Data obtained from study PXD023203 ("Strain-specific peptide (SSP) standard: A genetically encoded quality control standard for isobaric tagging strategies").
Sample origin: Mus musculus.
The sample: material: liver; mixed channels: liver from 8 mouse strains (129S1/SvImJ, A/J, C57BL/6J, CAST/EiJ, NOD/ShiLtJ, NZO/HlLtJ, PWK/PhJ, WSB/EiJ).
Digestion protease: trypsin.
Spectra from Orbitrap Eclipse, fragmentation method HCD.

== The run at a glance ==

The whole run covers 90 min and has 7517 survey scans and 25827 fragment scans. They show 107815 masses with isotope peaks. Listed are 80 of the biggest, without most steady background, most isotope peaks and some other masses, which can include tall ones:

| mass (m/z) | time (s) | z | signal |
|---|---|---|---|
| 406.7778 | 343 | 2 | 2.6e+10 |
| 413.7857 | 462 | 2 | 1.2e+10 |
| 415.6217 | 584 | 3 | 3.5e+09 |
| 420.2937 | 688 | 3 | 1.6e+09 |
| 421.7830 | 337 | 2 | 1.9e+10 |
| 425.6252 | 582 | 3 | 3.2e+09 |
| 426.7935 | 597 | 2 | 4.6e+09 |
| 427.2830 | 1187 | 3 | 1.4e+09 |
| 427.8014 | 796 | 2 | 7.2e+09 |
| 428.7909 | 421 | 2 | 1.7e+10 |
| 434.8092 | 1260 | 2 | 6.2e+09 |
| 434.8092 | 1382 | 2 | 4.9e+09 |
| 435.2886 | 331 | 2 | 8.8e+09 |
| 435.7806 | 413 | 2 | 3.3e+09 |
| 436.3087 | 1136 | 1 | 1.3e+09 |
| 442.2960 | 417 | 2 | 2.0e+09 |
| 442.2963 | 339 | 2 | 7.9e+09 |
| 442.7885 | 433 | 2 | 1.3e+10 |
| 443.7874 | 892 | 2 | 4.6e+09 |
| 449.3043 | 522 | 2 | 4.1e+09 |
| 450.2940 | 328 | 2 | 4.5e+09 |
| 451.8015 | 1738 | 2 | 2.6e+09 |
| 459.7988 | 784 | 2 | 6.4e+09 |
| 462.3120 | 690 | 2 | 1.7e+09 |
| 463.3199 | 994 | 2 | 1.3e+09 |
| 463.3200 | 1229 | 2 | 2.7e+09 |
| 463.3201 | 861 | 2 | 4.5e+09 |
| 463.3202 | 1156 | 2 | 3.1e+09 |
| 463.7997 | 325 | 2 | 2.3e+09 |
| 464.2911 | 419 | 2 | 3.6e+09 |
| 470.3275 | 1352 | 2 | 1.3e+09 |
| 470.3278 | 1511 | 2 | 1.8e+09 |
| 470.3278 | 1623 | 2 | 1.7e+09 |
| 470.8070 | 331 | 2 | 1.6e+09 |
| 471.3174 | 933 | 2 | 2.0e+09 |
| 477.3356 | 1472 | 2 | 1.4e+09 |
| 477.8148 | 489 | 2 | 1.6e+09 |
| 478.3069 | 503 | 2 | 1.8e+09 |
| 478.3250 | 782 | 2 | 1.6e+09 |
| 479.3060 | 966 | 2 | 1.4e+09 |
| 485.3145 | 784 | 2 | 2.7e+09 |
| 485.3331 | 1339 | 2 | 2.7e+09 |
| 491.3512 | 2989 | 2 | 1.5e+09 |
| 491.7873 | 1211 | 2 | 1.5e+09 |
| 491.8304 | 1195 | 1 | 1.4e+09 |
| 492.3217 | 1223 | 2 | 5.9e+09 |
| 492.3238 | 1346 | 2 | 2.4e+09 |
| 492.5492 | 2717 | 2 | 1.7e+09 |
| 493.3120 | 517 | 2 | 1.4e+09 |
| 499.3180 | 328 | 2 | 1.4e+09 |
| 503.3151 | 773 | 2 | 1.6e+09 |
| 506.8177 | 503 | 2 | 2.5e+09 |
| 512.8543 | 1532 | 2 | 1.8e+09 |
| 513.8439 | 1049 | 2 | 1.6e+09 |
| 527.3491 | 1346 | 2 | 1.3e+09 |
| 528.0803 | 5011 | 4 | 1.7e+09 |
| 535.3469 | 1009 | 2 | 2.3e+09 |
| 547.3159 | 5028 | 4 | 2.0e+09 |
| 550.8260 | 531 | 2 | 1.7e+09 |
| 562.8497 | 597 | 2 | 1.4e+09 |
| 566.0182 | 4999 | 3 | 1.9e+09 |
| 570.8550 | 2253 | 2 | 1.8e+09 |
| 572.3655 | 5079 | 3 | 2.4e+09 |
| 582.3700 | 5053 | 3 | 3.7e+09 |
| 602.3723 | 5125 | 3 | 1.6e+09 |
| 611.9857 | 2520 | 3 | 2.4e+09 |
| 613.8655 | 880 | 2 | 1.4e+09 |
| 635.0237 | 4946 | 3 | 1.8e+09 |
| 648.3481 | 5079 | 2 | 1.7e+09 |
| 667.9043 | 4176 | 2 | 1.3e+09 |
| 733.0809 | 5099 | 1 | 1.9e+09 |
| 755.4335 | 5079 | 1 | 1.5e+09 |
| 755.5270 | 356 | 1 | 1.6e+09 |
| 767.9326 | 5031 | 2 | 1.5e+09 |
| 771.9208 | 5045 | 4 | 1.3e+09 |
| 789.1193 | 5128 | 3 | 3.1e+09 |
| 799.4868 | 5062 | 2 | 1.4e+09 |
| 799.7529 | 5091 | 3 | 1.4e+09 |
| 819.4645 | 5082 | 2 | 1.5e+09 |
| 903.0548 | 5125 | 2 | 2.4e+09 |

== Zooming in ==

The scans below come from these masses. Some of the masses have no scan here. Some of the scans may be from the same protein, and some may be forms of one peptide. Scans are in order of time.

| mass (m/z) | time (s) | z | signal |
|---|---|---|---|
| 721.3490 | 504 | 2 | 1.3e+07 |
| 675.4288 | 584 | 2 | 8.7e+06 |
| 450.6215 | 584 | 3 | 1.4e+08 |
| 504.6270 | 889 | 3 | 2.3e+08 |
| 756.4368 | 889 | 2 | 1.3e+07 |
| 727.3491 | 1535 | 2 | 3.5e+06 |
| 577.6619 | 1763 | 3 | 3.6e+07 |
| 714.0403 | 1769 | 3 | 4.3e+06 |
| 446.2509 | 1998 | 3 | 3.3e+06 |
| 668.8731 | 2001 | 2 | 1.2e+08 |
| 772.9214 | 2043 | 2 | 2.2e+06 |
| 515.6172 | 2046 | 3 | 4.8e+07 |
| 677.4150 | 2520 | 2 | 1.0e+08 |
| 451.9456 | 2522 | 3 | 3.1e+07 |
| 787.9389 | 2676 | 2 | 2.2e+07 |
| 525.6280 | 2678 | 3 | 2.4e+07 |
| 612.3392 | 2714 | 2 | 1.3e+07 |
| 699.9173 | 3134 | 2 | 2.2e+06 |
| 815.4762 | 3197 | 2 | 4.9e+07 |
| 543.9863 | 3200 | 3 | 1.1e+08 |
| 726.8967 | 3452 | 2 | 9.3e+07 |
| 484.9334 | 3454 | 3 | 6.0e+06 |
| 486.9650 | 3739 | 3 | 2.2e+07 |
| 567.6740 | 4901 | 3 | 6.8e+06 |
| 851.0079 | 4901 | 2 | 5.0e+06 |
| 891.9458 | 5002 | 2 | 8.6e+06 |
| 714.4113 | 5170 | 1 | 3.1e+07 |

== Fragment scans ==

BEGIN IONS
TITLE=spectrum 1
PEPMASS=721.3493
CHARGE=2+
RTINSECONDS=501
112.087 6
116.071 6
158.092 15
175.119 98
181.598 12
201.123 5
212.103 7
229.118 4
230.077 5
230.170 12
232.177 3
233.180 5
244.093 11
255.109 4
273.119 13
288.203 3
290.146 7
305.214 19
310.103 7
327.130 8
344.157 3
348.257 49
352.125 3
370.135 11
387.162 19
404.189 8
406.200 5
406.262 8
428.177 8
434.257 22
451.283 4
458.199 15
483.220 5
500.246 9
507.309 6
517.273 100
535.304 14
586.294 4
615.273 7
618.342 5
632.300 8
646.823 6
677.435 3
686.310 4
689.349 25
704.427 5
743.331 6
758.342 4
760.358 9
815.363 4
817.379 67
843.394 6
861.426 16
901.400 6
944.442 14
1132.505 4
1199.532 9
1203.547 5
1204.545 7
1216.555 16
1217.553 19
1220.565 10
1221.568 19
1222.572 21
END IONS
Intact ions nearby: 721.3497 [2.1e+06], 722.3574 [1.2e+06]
Interpreted peaks:
y4+: 517.273
y1+: 175.119
precursor-CH4SO++: 689.349
b1+: 434.257
y3-NH3+: 387.162
tag ion: 305.214
b5-CH4SO+: 861.426
y1-NH3+: 158.092
y8-CH4SO+: 944.442
b2+: 535.304
y2-NH3+: 273.119
int. QD: 244.093
y6+: 760.358
y4-NH3+: 500.246
y3+: 404.189
y5+: 632.300
a1+: 406.262
y2+: 290.146
y5-NH3+: 615.273
y7-CH4SO+: 843.394
y6-NH3+: 743.331
immonium R-NH3: 112.087
a2+: 507.309
b3-CH4SO+: 618.342
int. ND: 230.077
int. DL-CO: 201.123
int. DL: 229.118
Peptide call: [TMTpro]-ETM[Oxidation]QDLNDR 99%
From: Keratin, type I cytoskeletal 18 (Krt18, P05784) (or a close relative)

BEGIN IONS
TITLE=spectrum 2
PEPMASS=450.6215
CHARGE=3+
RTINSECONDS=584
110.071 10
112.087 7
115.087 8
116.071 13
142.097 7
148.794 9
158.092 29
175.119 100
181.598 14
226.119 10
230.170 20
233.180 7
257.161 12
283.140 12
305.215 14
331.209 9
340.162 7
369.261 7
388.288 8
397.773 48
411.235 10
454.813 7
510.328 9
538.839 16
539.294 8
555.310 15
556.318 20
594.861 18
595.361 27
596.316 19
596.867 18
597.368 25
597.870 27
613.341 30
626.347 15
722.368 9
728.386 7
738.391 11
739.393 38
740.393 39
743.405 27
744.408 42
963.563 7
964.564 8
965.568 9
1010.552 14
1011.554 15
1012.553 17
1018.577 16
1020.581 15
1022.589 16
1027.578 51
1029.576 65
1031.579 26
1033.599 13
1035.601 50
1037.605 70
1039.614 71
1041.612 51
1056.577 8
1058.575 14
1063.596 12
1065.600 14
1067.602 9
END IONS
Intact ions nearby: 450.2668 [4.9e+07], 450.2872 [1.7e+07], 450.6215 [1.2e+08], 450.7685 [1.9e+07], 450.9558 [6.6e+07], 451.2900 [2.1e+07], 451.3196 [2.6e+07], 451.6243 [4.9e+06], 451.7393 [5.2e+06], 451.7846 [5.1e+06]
Interpreted peaks:
y1+: 175.119
b2++: 397.773
y6+: 613.341
y1-NH3+: 158.092
y5+: 556.318
y6-NH3+: 596.316
b5++: 538.839
tag ion: 305.215
int. GPQ: 283.140
y2-NH3+: 257.161
b4++: 510.328
y3+: 331.209
y5-NH3+: 539.294
int. GPQG: 340.162
b1++: 369.261
immonium R-NH3: 112.087
Peptide call: [TMTpro]-K[TMTpro]GPQGVR 99%
From: Keratin, type I cytoskeletal 18 (Krt18, P05784) (or a close relative)

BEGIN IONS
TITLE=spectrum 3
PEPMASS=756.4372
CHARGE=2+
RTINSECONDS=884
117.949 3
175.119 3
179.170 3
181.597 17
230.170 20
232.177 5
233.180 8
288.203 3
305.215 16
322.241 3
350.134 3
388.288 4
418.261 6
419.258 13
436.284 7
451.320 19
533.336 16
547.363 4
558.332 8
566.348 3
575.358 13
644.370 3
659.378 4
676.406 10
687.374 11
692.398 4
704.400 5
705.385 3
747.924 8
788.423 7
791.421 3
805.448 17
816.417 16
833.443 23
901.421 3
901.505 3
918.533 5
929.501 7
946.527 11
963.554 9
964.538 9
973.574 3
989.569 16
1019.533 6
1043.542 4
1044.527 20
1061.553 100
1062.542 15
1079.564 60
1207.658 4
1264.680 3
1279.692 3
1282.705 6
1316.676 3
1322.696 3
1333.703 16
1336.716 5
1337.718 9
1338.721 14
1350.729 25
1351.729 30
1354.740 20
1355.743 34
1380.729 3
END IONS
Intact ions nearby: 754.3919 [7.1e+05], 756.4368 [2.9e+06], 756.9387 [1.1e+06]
Interpreted peaks:
b6+: 1061.553
b4+: 833.443
b6-NH3+: 1044.527
y1+: 451.320
a4+: 805.448
b4-NH3+: 816.417
tag ion: 305.215
b2+: 575.358
b1+: 419.258
b5+: 946.527
b3-NH3+: 687.374
a3+: 676.406
precursor-NH3++: 747.924
b2-NH3+: 558.332
b5-NH3+: 929.501
b3+: 704.400
a5+: 918.533
a2+: 547.363
b6-H2O+: 1043.542
y2+: 566.348
Peptide call: [TMTpro]-NREELDK[TMTpro] 99%
From: Keratin, type I cytoskeletal 18 (Krt18, P05784) (or a close relative)

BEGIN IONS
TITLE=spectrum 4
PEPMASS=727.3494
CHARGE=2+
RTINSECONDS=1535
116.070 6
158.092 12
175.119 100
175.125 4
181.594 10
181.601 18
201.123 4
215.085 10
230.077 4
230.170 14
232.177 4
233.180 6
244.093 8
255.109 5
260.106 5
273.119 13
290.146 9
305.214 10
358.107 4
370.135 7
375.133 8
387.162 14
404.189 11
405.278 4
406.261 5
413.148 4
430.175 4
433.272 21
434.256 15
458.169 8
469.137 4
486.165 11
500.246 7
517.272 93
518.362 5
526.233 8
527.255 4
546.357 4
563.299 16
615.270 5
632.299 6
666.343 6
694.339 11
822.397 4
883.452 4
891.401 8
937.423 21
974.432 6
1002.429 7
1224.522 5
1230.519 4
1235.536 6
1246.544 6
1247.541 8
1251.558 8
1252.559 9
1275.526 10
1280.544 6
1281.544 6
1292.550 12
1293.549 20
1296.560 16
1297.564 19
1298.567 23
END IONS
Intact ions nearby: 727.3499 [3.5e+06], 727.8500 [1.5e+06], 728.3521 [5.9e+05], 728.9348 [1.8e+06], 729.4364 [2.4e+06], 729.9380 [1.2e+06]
Compared with scan 1, the neutral mass is about 12.00 Da heavier. Recurring here: scan 1's b1+, y1+, y2+, y3+, y4+ and y5+.
Interpreted peaks:
y1+: 175.119
y4+: 517.272
b5+: 937.423
b2+: 563.299
b1+: 434.256
y3-NH3+: 387.162
y2-NH3+: 273.119
y1-NH3+: 158.092
b3+: 694.339
y3+: 404.189
tag ion: 305.214
y2+: 290.146
y7+: 891.401
int. MQD: 375.133
int. QD: 244.093
y8-H2O+: 1002.429
y4-NH3+: 500.246
a3+: 666.343
y5+: 632.299
y5-NH3+: 615.270
int. MQ: 260.106
a1+: 406.261
b4+: 822.397
int. ND: 230.077
Peptide call: [TMTpro]-ET[Formyl]MQDLNDR 90%
From: Keratin, type I cytoskeletal 18 (Krt18, P05784) (or a close relative)

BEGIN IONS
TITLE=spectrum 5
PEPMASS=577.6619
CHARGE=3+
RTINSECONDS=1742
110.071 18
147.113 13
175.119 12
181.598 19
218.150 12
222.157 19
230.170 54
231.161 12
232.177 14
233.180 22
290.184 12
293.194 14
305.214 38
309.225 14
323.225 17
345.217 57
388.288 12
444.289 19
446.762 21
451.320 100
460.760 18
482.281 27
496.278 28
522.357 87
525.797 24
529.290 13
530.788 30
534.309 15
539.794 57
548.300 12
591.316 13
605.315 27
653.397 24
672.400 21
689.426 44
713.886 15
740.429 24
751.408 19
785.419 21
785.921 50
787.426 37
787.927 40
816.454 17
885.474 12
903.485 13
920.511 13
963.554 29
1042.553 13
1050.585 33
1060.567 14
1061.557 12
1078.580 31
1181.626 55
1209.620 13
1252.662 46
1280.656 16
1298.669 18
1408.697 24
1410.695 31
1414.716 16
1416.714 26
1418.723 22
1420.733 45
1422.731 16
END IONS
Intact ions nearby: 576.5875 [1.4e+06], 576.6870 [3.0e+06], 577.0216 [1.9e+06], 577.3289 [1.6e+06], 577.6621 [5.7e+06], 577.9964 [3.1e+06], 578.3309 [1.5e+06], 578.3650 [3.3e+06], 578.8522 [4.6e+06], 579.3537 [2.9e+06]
Interpreted peaks:
y1+: 451.320
y2+: 522.357
b8++: 539.794
b3++: 345.217
a9+: 1181.626
y10-H2O+: 1252.662
b3+: 689.426
tag ion: 305.214
a8+: 1050.585
b8+: 1078.580
b8-H2O++: 530.788
b7++: 496.278
b9++: 605.315
y4+: 740.429
y3+: 653.397
b3-NH3+: 672.400
b6++: 460.760
b5-NH3+: 816.454
b10+: 1280.656
b8-H2O+: 1060.567
b6-NH3+: 903.485
b9+: 1209.620
y8+: 1042.553
b6+: 920.511
b1++: 231.161
b8-NH3+: 1061.557
Peptide call: [TMTpro]-RLDSGSASMAK[TMTpro] 99%
From: Long-chain specific acyl-CoA dehydrogenase, mitochondrial (Acadl, P51174)

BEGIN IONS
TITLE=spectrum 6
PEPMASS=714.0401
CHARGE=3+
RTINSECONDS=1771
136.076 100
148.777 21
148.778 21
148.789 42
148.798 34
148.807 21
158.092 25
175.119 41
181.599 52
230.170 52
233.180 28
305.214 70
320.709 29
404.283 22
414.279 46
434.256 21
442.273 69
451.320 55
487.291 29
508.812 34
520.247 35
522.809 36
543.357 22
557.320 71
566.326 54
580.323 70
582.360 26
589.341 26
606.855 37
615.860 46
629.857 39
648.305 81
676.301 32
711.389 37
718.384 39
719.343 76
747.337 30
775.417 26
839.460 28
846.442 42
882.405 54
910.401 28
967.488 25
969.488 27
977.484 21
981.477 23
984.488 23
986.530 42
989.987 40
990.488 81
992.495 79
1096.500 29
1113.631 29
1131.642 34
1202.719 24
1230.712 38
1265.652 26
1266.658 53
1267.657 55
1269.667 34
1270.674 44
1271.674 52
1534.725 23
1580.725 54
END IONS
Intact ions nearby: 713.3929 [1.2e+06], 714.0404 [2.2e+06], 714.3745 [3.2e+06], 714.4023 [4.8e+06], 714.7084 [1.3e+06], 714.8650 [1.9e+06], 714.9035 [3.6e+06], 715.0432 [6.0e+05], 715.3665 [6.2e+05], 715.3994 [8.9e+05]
Interpreted peaks:
immonium Y: 136.076
y8+: 648.305
y9+: 719.343
b9++: 580.323
tag ion: 305.214
y18+: 1580.725
y10+: 882.405
y1+: 175.119
b10++: 629.857
b11++: 711.389
b8++: 522.809
y6+: 520.247
b7++: 487.291
b3-NH3++: 320.709
y12+: 1096.500
b13++: 775.417
y1-NH3+: 158.092
y11+: 981.477
b2-NH3+: 543.357
b1+: 404.283
Peptide call: [TMTpro]-VRPASSAAS[Formyl]VYAGAGGSGSR 75%; or something else 25%
From: Keratin, type I cytoskeletal 18 (Krt18, P05784) (or a close relative), if the peptide is right

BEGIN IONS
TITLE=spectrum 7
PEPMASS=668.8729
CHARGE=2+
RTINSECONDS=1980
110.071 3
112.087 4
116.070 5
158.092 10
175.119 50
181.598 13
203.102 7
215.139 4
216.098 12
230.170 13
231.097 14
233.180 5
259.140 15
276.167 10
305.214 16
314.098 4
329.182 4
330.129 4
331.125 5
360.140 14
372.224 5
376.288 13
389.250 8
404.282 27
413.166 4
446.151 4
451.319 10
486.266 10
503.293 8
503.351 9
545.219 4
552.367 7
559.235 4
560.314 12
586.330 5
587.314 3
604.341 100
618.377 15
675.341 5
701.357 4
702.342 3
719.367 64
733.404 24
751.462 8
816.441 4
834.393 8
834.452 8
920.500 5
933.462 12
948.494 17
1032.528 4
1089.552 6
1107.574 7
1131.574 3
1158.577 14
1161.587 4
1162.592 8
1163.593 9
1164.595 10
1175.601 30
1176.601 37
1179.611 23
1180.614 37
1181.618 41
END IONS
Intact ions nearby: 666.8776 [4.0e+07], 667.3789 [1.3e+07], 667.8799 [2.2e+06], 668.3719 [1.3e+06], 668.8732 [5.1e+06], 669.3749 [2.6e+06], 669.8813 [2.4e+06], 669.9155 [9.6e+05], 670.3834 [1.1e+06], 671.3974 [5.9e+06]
Interpreted peaks:
y5+: 604.341
y6+: 719.367
y1+: 175.119
b1+: 404.282
b4+: 733.404
b6+: 948.494
tag ion: 305.214
b3+: 618.377
y2-NH3+: 259.140
a1+: 376.288
y8+: 933.462
int. TN: 216.098
y1-NH3+: 158.092
y2+: 276.167
y4-NH3+: 486.266
b2+: 503.351
y4+: 503.293
b5+: 834.452
y7+: 834.393
y3+: 389.250
int. DTN: 331.125
y3-NH3+: 372.224
y5-H2O+: 586.330
a6+: 920.500
immonium R-NH3: 112.087
b5-H2O+: 816.441
int. IT: 215.139
int. TNI: 329.182
int. DDTN: 446.151
y6-H2O+: 701.357
int. VDD: 330.129
y6-NH3+: 702.342
y5-NH3+: 587.314
Peptide call: [TMTpro]-VVDDTNITR 99%
From: Keratin, type I cytoskeletal 18 (Krt18, P05784) (or a close relative)

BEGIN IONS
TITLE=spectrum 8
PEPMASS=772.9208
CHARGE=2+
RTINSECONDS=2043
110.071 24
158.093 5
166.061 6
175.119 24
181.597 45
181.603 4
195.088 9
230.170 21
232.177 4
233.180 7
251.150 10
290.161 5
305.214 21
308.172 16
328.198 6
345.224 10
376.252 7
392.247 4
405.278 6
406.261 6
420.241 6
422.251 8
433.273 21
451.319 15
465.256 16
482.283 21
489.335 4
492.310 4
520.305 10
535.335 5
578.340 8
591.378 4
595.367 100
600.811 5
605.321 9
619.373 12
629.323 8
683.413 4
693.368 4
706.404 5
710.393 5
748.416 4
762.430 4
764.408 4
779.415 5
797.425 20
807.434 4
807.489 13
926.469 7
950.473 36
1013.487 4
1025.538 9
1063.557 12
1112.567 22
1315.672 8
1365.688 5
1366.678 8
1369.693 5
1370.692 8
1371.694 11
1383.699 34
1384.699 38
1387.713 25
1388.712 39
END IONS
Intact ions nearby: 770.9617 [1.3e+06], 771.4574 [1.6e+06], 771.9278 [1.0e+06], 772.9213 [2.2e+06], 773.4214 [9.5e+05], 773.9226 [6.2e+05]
Interpreted peaks:
y5+: 595.367
b6+: 950.473
y1+: 175.119
immonium H: 110.071
y10+: 1112.567
y4+: 482.283
b1+: 433.273
tag ion: 305.214
y7+: 797.425
int. IHG: 308.172
y4-NH3+: 465.256
b7+: 1063.557
b3+: 619.373
y3+: 345.224
int. IH: 251.150
b2+: 520.305
int. HG: 195.088
y9+: 1025.538
b9++: 629.323
y5-NH3+: 578.340
y8+: 926.469
a1+: 405.278
y3-NH3+: 328.198
y1-NH3+: 158.093
y7-H2O+: 779.415
b8++: 600.811
y6+: 710.393
y6-NH3+: 693.368
a2+: 492.310
a3+: 591.378
precursor-NH3++: 764.408
b4+: 748.416
Peptide call: [TMTpro]-QSVESDIHGLR 99%
From: Keratin, type I cytoskeletal 18 (Krt18, P05784) (or a close relative)

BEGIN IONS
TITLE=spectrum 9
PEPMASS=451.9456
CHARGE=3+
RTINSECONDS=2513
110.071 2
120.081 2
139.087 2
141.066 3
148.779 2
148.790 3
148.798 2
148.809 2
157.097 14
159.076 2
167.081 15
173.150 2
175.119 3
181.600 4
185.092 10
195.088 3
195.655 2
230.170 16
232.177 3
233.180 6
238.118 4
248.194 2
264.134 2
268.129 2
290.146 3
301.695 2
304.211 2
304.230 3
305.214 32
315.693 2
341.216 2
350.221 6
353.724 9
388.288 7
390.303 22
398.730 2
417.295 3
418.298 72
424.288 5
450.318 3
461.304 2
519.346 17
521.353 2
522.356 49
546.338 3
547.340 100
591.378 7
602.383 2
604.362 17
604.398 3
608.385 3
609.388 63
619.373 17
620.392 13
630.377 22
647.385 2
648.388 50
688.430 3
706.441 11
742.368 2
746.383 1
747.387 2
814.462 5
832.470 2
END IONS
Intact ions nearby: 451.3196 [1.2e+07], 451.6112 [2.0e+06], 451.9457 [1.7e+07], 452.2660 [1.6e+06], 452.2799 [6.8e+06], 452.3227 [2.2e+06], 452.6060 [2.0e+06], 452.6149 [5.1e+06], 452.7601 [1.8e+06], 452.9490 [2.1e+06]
Interpreted peaks:
b2+: 547.340
b1+: 418.298
y3+: 609.388
b3+: 648.388
y2+: 522.356
tag ion: 305.214
a1+: 390.303
b3-H2O+: 630.377
a2+: 519.346
int. PS-H2O: 167.081
int. PS-CO: 157.097
a3+: 620.392
y4+: 706.441
int. PS: 185.092
y4++: 353.724
y3-H2O+: 591.378
b5-H2O+: 814.462
y4-H2O+: 688.430
int. SA-H2O: 141.066
b5+: 832.470
int. SA: 159.076
Peptide call: [TMTpro]-LETPSAK[TMTpro] 99%
From: Long-chain specific acyl-CoA dehydrogenase, mitochondrial (Acadl, P51174)

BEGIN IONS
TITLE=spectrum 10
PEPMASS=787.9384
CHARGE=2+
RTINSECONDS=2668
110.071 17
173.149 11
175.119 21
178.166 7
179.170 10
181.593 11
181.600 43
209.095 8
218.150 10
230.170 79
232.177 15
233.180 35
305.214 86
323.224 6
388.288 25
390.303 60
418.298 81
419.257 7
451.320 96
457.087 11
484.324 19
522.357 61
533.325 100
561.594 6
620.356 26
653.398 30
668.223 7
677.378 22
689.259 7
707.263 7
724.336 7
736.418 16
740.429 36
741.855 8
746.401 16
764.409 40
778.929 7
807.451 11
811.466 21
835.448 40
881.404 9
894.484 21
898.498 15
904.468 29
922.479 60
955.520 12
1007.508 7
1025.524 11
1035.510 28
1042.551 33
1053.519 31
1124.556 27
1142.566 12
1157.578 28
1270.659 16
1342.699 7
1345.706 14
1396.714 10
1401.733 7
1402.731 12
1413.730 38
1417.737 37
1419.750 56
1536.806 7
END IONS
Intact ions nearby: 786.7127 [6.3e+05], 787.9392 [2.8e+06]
Against scan 5, the neutral mass is about 156.10 Da lighter. The peaks in common include that scan's y1+, y2+, y3+, y4+ and y8+. Moved by the same mass: that scan's b3+ to 533.325 (b2+ here), b6+ to 764.409 (b5+ here), b8+ to 922.479 (b7+ here), b9+ to 1053.519 (b8+ here), b10+ to 1124.556 (b9+ here).
Interpreted peaks:
b2+: 533.325
y1+: 451.320
tag ion: 305.214
b1+: 418.298
y2+: 522.357
a1+: 390.303
b7+: 922.479
b5+: 764.409
b6+: 835.448
y4+: 740.429
y8+: 1042.551
b8+: 1053.519
y3+: 653.398
b7-H2O+: 904.468
y9+: 1157.578
b8-H2O+: 1035.510
b9+: 1124.556
b3+: 620.356
b4+: 677.378
y5+: 811.466
a7+: 894.484
a5+: 736.418
b5-H2O+: 746.401
y6+: 898.498
y7+: 955.520
y8-NH3+: 1025.524
a6+: 807.451
precursor-H2O++: 778.929
Peptide call: [TMTpro]-LDSGSASMAK[TMTpro] 99%
From: Long-chain specific acyl-CoA dehydrogenase, mitochondrial (Acadl, P51174)

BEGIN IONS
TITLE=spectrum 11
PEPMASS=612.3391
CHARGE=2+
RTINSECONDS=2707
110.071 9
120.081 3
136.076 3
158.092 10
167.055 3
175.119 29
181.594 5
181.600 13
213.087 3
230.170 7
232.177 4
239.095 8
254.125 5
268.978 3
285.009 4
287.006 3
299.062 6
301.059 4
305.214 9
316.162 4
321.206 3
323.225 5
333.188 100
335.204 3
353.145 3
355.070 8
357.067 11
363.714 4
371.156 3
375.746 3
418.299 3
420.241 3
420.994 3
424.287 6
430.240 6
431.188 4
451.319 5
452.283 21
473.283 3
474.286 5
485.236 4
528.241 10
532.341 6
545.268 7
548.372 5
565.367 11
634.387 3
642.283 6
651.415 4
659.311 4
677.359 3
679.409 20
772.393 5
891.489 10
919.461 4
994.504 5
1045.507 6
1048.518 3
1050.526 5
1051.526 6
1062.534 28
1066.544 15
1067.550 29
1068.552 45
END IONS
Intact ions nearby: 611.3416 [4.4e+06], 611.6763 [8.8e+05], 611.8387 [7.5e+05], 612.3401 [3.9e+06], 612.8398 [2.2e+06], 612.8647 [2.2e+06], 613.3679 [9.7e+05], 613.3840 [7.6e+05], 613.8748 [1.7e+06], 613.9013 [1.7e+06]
Interpreted peaks:
y3+: 333.188
y1+: 175.119
b1+: 452.283
b3+: 679.409
b2+: 565.367
y5-NH3+: 528.241
b5+: 891.489
y1-NH3+: 158.092
tag ion: 305.214
y5+: 545.268
a1+: 424.287
y6-NH3+: 642.283
y7+: 772.393
y3-NH3+: 316.162
y6+: 659.311
a3+: 651.415
y4-NH3+: 431.188
int. PDGT: 371.156
immonium F: 120.081
int. PD: 213.087
Peptide call: [TMTpro]-FLNPDGTR 99%
From: 7-alpha-hydroxycholest-4-en-3-one 12-alpha-hydroxylase (Cyp8b1, O88962)

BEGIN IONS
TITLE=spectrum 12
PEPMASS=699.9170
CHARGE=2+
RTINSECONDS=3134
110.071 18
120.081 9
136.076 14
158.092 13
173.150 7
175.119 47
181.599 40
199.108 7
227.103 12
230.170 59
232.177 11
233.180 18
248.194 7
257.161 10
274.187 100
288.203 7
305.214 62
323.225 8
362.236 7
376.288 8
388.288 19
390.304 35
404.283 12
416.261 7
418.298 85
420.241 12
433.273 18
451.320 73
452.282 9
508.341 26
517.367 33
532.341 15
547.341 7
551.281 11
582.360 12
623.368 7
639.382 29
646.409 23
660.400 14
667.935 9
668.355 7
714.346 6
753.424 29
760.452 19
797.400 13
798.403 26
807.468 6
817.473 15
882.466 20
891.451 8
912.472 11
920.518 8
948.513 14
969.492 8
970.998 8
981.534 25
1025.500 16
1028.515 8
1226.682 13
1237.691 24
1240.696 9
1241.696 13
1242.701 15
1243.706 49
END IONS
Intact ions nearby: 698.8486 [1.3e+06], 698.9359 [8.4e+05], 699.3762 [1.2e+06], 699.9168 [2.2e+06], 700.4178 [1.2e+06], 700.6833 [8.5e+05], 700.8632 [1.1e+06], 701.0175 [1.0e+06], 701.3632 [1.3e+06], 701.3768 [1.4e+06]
Interpreted peaks:
b1+: 418.298
y1+: 451.320
tag ion: 305.214
a1+: 390.304
b2+: 517.367
y4+: 753.424
y3+: 639.382
y6+: 981.534
b3+: 646.409
y5+: 882.466
b4+: 760.452
b5+: 817.473
b6+: 948.513
y2+: 582.360
a6+: 920.518
Peptide call: [TMTpro]-LVENGMK[TMTpro] 99%
From: Long-chain specific acyl-CoA dehydrogenase, mitochondrial (Acadl, P51174)

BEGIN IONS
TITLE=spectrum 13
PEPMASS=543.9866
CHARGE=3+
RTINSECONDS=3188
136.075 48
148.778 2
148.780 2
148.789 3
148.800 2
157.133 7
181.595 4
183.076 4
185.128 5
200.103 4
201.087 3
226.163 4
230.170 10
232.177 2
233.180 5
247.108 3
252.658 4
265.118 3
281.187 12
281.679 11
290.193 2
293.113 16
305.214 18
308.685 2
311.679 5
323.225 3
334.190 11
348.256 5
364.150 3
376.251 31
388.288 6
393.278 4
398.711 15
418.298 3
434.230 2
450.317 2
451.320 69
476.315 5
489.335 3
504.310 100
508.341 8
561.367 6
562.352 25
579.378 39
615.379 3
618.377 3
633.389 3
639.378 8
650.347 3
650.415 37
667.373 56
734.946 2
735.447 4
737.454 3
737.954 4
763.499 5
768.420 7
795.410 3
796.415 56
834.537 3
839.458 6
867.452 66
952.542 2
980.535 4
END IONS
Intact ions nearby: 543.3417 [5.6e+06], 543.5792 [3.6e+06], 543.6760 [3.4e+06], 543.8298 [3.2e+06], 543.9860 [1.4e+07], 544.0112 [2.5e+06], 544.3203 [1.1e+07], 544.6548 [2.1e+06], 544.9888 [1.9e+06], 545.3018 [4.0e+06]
Interpreted peaks:
b2+: 504.310
y1+: 451.320
b5+: 867.452
b3+: 667.373
b4+: 796.415
immonium Y: 136.075
y2+: 579.378
y3+: 650.415
b1+: 376.251
y2-NH3+: 562.352
tag ion: 305.214
int. YE: 293.113
y2-NH3++: 281.679
a3+: 639.378
int. AL-CO: 157.133
a4+: 768.420
y2-H2O+: 561.367
a5+: 839.458
int. AL: 185.128
a2+: 476.315
y4+: 763.499
a1+: 348.256
int. EA-H2O: 183.076
b6+: 980.535
y1++: 226.163
int. AQ: 200.103
y3-NH3+: 633.389
b3-NH3+: 650.347
int. EA: 201.087
int. YE-CO: 265.118
y5+: 834.537
int. YEA: 364.150
y2++: 290.193
a6+: 952.542
Peptide call: [TMTpro]-AQYEALAQK[TMTpro] 99%
From: Keratin, type I cytoskeletal 18 (Krt18, P05784) (or a close relative)

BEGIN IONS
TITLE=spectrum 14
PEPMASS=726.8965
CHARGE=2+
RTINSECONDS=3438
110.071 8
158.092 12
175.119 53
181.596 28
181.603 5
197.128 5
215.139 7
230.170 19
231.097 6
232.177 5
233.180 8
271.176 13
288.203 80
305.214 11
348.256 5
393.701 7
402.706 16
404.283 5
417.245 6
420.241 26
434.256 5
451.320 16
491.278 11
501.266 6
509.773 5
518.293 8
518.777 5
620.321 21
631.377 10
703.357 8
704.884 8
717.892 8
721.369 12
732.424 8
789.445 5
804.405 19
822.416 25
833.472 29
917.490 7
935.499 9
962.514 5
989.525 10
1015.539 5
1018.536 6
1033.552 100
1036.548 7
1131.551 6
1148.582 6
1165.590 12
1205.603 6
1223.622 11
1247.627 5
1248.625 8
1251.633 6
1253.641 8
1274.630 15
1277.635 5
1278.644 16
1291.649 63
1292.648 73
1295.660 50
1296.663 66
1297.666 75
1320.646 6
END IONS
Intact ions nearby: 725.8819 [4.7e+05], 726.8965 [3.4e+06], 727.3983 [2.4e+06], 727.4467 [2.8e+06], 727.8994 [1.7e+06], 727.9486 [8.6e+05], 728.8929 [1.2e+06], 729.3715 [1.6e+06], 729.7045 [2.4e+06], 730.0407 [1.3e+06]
Interpreted peaks:
y9+: 1033.552
y2+: 288.203
y1+: 175.119
y7+: 833.472
b1+: 420.241
b5+: 822.416
b3+: 620.321
b5-H2O+: 804.405
y2-NH3+: 271.176
b4+: 721.369
b8+: 1165.590
y1-NH3+: 158.092
b2+: 491.278
tag ion: 305.214
y5+: 631.377
b6+: 935.499
precursor-H2O++: 717.892
b4-H2O+: 703.357
y6+: 732.424
y4+: 518.293
b6-H2O+: 917.490
b7+: 1036.548
int. TL: 215.139
int. ET: 231.097
y3+: 417.245
y4-NH3+: 501.266
b7-H2O+: 1018.536
y8+: 962.514
int. TL-H2O: 197.128
y9-H2O+: 1015.539
Peptide call: [TMTpro]-DAETTLTELR 99%
From: Keratin, type I cytoskeletal 18 (Krt18, P05784) (or a close relative)

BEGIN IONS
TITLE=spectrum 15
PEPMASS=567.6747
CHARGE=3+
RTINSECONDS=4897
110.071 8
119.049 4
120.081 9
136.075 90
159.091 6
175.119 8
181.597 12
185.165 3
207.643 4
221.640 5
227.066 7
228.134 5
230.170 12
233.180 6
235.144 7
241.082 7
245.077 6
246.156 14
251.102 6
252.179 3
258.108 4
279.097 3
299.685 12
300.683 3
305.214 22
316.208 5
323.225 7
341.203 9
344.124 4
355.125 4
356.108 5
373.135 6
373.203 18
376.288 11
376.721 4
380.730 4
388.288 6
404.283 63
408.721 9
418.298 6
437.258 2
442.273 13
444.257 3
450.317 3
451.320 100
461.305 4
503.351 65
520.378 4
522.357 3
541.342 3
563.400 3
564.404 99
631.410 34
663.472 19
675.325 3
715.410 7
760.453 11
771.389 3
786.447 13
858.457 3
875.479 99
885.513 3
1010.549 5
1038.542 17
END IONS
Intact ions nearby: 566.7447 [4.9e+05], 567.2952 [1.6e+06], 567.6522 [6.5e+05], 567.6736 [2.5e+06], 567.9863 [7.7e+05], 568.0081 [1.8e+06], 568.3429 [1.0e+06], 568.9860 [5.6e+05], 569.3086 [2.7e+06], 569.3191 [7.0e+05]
Interpreted peaks:
y1+: 451.320
b5+: 875.479
y2+: 564.404
immonium Y: 136.075
b2+: 503.351
b1+: 404.283
b3+: 631.410
tag ion: 305.214
y3+: 663.472
b6+: 1038.542
b4+: 760.453
a1+: 376.288
int. ED-H2O: 227.066
int. QED: 373.135
int. ED: 245.077
int. DY-CO: 251.102
int. VQ: 228.134
a6+: 1010.549
int. QE: 258.108
int. QED-H2O: 355.125
int. DY: 279.097
b5-NH3+: 858.457
Peptide call: [TMTpro]-VVQEDYVLK[TMTpro] 99%
From: 7-alpha-hydroxycholest-4-en-3-one 12-alpha-hydroxylase (Cyp8b1, O88962)

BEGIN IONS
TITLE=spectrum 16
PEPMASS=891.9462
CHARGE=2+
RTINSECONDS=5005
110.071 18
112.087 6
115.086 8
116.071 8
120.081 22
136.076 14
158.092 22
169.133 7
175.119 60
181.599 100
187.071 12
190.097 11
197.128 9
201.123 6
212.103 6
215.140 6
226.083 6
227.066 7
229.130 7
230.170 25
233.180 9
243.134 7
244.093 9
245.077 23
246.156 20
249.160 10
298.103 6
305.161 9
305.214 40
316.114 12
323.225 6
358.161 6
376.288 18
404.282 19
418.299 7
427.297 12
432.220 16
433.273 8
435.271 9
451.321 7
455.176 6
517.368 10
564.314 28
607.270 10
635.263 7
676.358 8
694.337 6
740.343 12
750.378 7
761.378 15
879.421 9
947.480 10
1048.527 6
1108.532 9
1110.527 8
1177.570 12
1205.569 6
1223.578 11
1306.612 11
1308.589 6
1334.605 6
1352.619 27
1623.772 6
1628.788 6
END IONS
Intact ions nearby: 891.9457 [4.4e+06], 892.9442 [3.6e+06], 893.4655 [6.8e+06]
Interpreted peaks:
y1+: 175.119
tag ion: 305.214
y4+: 564.314
immonium F: 120.081
y1-NH3+: 158.092
int. DEA: 316.114
y2-NH3+: 305.161
y3+: 435.271
y7+: 879.421
b3+: 676.358
b1+: 433.273
y6+: 750.378
int. DEA-H2O: 298.103
immonium R-NH3: 112.087
int. LDE: 358.161
Peptide call: [TMTpro]-QQDLDEADELFR 99%
From: 7-alpha-hydroxycholest-4-en-3-one 12-alpha-hydroxylase (Cyp8b1, O88962)

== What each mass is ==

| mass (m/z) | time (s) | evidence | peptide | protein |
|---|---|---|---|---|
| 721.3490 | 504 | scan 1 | [TMTpro]-ETM[Oxidation]QDLNDR | Krt18 (or a close relative) |
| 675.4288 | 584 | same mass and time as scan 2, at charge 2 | [TMTpro]-K[TMTpro]GPQGVR | Krt18 (or a close relative) |
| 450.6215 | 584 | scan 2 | [TMTpro]-K[TMTpro]GPQGVR | Krt18 (or a close relative) |
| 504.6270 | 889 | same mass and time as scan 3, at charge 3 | [TMTpro]-NREELDK[TMTpro] | Krt18 (or a close relative) |
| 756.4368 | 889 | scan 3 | [TMTpro]-NREELDK[TMTpro] | Krt18 (or a close relative) |
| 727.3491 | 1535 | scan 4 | [TMTpro]-ET[Formyl]MQDLNDR | Krt18 (or a close relative) |
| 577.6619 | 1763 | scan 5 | [TMTpro]-RLDSGSASMAK[TMTpro] | Acadl |
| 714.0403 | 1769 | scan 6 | [TMTpro]-VRPASSAAS[Formyl]VYAGAGGSGSR (uncertain) | Krt18 (or a close relative), if the peptide is right |
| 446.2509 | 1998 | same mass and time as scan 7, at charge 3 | [TMTpro]-VVDDTNITR | Krt18 (or a close relative) |
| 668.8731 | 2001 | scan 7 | [TMTpro]-VVDDTNITR | Krt18 (or a close relative) |
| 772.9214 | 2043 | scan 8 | [TMTpro]-QSVESDIHGLR | Krt18 (or a close relative) |
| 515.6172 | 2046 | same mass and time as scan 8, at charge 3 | [TMTpro]-QSVESDIHGLR | Krt18 (or a close relative) |
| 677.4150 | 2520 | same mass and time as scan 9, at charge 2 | [TMTpro]-LETPSAK[TMTpro] | Acadl |
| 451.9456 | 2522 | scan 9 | [TMTpro]-LETPSAK[TMTpro] | Acadl |
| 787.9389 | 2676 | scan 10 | [TMTpro]-LDSGSASMAK[TMTpro] | Acadl |
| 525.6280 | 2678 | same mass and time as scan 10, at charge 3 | [TMTpro]-LDSGSASMAK[TMTpro] | Acadl |
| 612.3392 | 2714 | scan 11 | [TMTpro]-FLNPDGTR | Cyp8b1 |
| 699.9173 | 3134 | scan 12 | [TMTpro]-LVENGMK[TMTpro] | Acadl |
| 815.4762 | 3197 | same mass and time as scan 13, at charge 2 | [TMTpro]-AQYEALAQK[TMTpro] | Krt18 (or a close relative) |
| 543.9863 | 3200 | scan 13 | [TMTpro]-AQYEALAQK[TMTpro] | Krt18 (or a close relative) |
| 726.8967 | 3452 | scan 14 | [TMTpro]-DAETTLTELR | Krt18 (or a close relative) |
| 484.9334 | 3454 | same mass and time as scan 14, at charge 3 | [TMTpro]-DAETTLTELR | Krt18 (or a close relative) |
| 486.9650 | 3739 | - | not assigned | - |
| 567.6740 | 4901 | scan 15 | [TMTpro]-VVQEDYVLK[TMTpro] | Cyp8b1 |
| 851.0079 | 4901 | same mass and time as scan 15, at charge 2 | [TMTpro]-VVQEDYVLK[TMTpro] | Cyp8b1 |
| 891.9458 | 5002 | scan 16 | [TMTpro]-QQDLDEADELFR | Cyp8b1 |
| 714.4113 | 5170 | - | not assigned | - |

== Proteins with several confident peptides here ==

- Scans 1, 2, 3, 4, 7, 8, 13 and 14: 7 peptides of Keratin, type I cytoskeletal 18 (Krt18, P05784). These scans cover residues 74-82, 111-117, 169-179, 181-189, 247-262 and 284-293 of its 423 residues. 1 of the peptides could also come from a close relative. Scan 6 may belong here too.
- Scans 5, 9, 10 and 12: 4 peptides of Long-chain specific acyl-CoA dehydrogenase, mitochondrial (Acadl, P51174). These scans cover residues 36-42, 234-240 and 359-369 of its 430 residues.
- Scans 11, 15 and 16: 3 peptides of 7-alpha-hydroxycholest-4-en-3-one 12-alpha-hydroxylase (Cyp8b1, O88962). These scans cover residues 192-203, 358-366 and 407-414 of its 500 residues.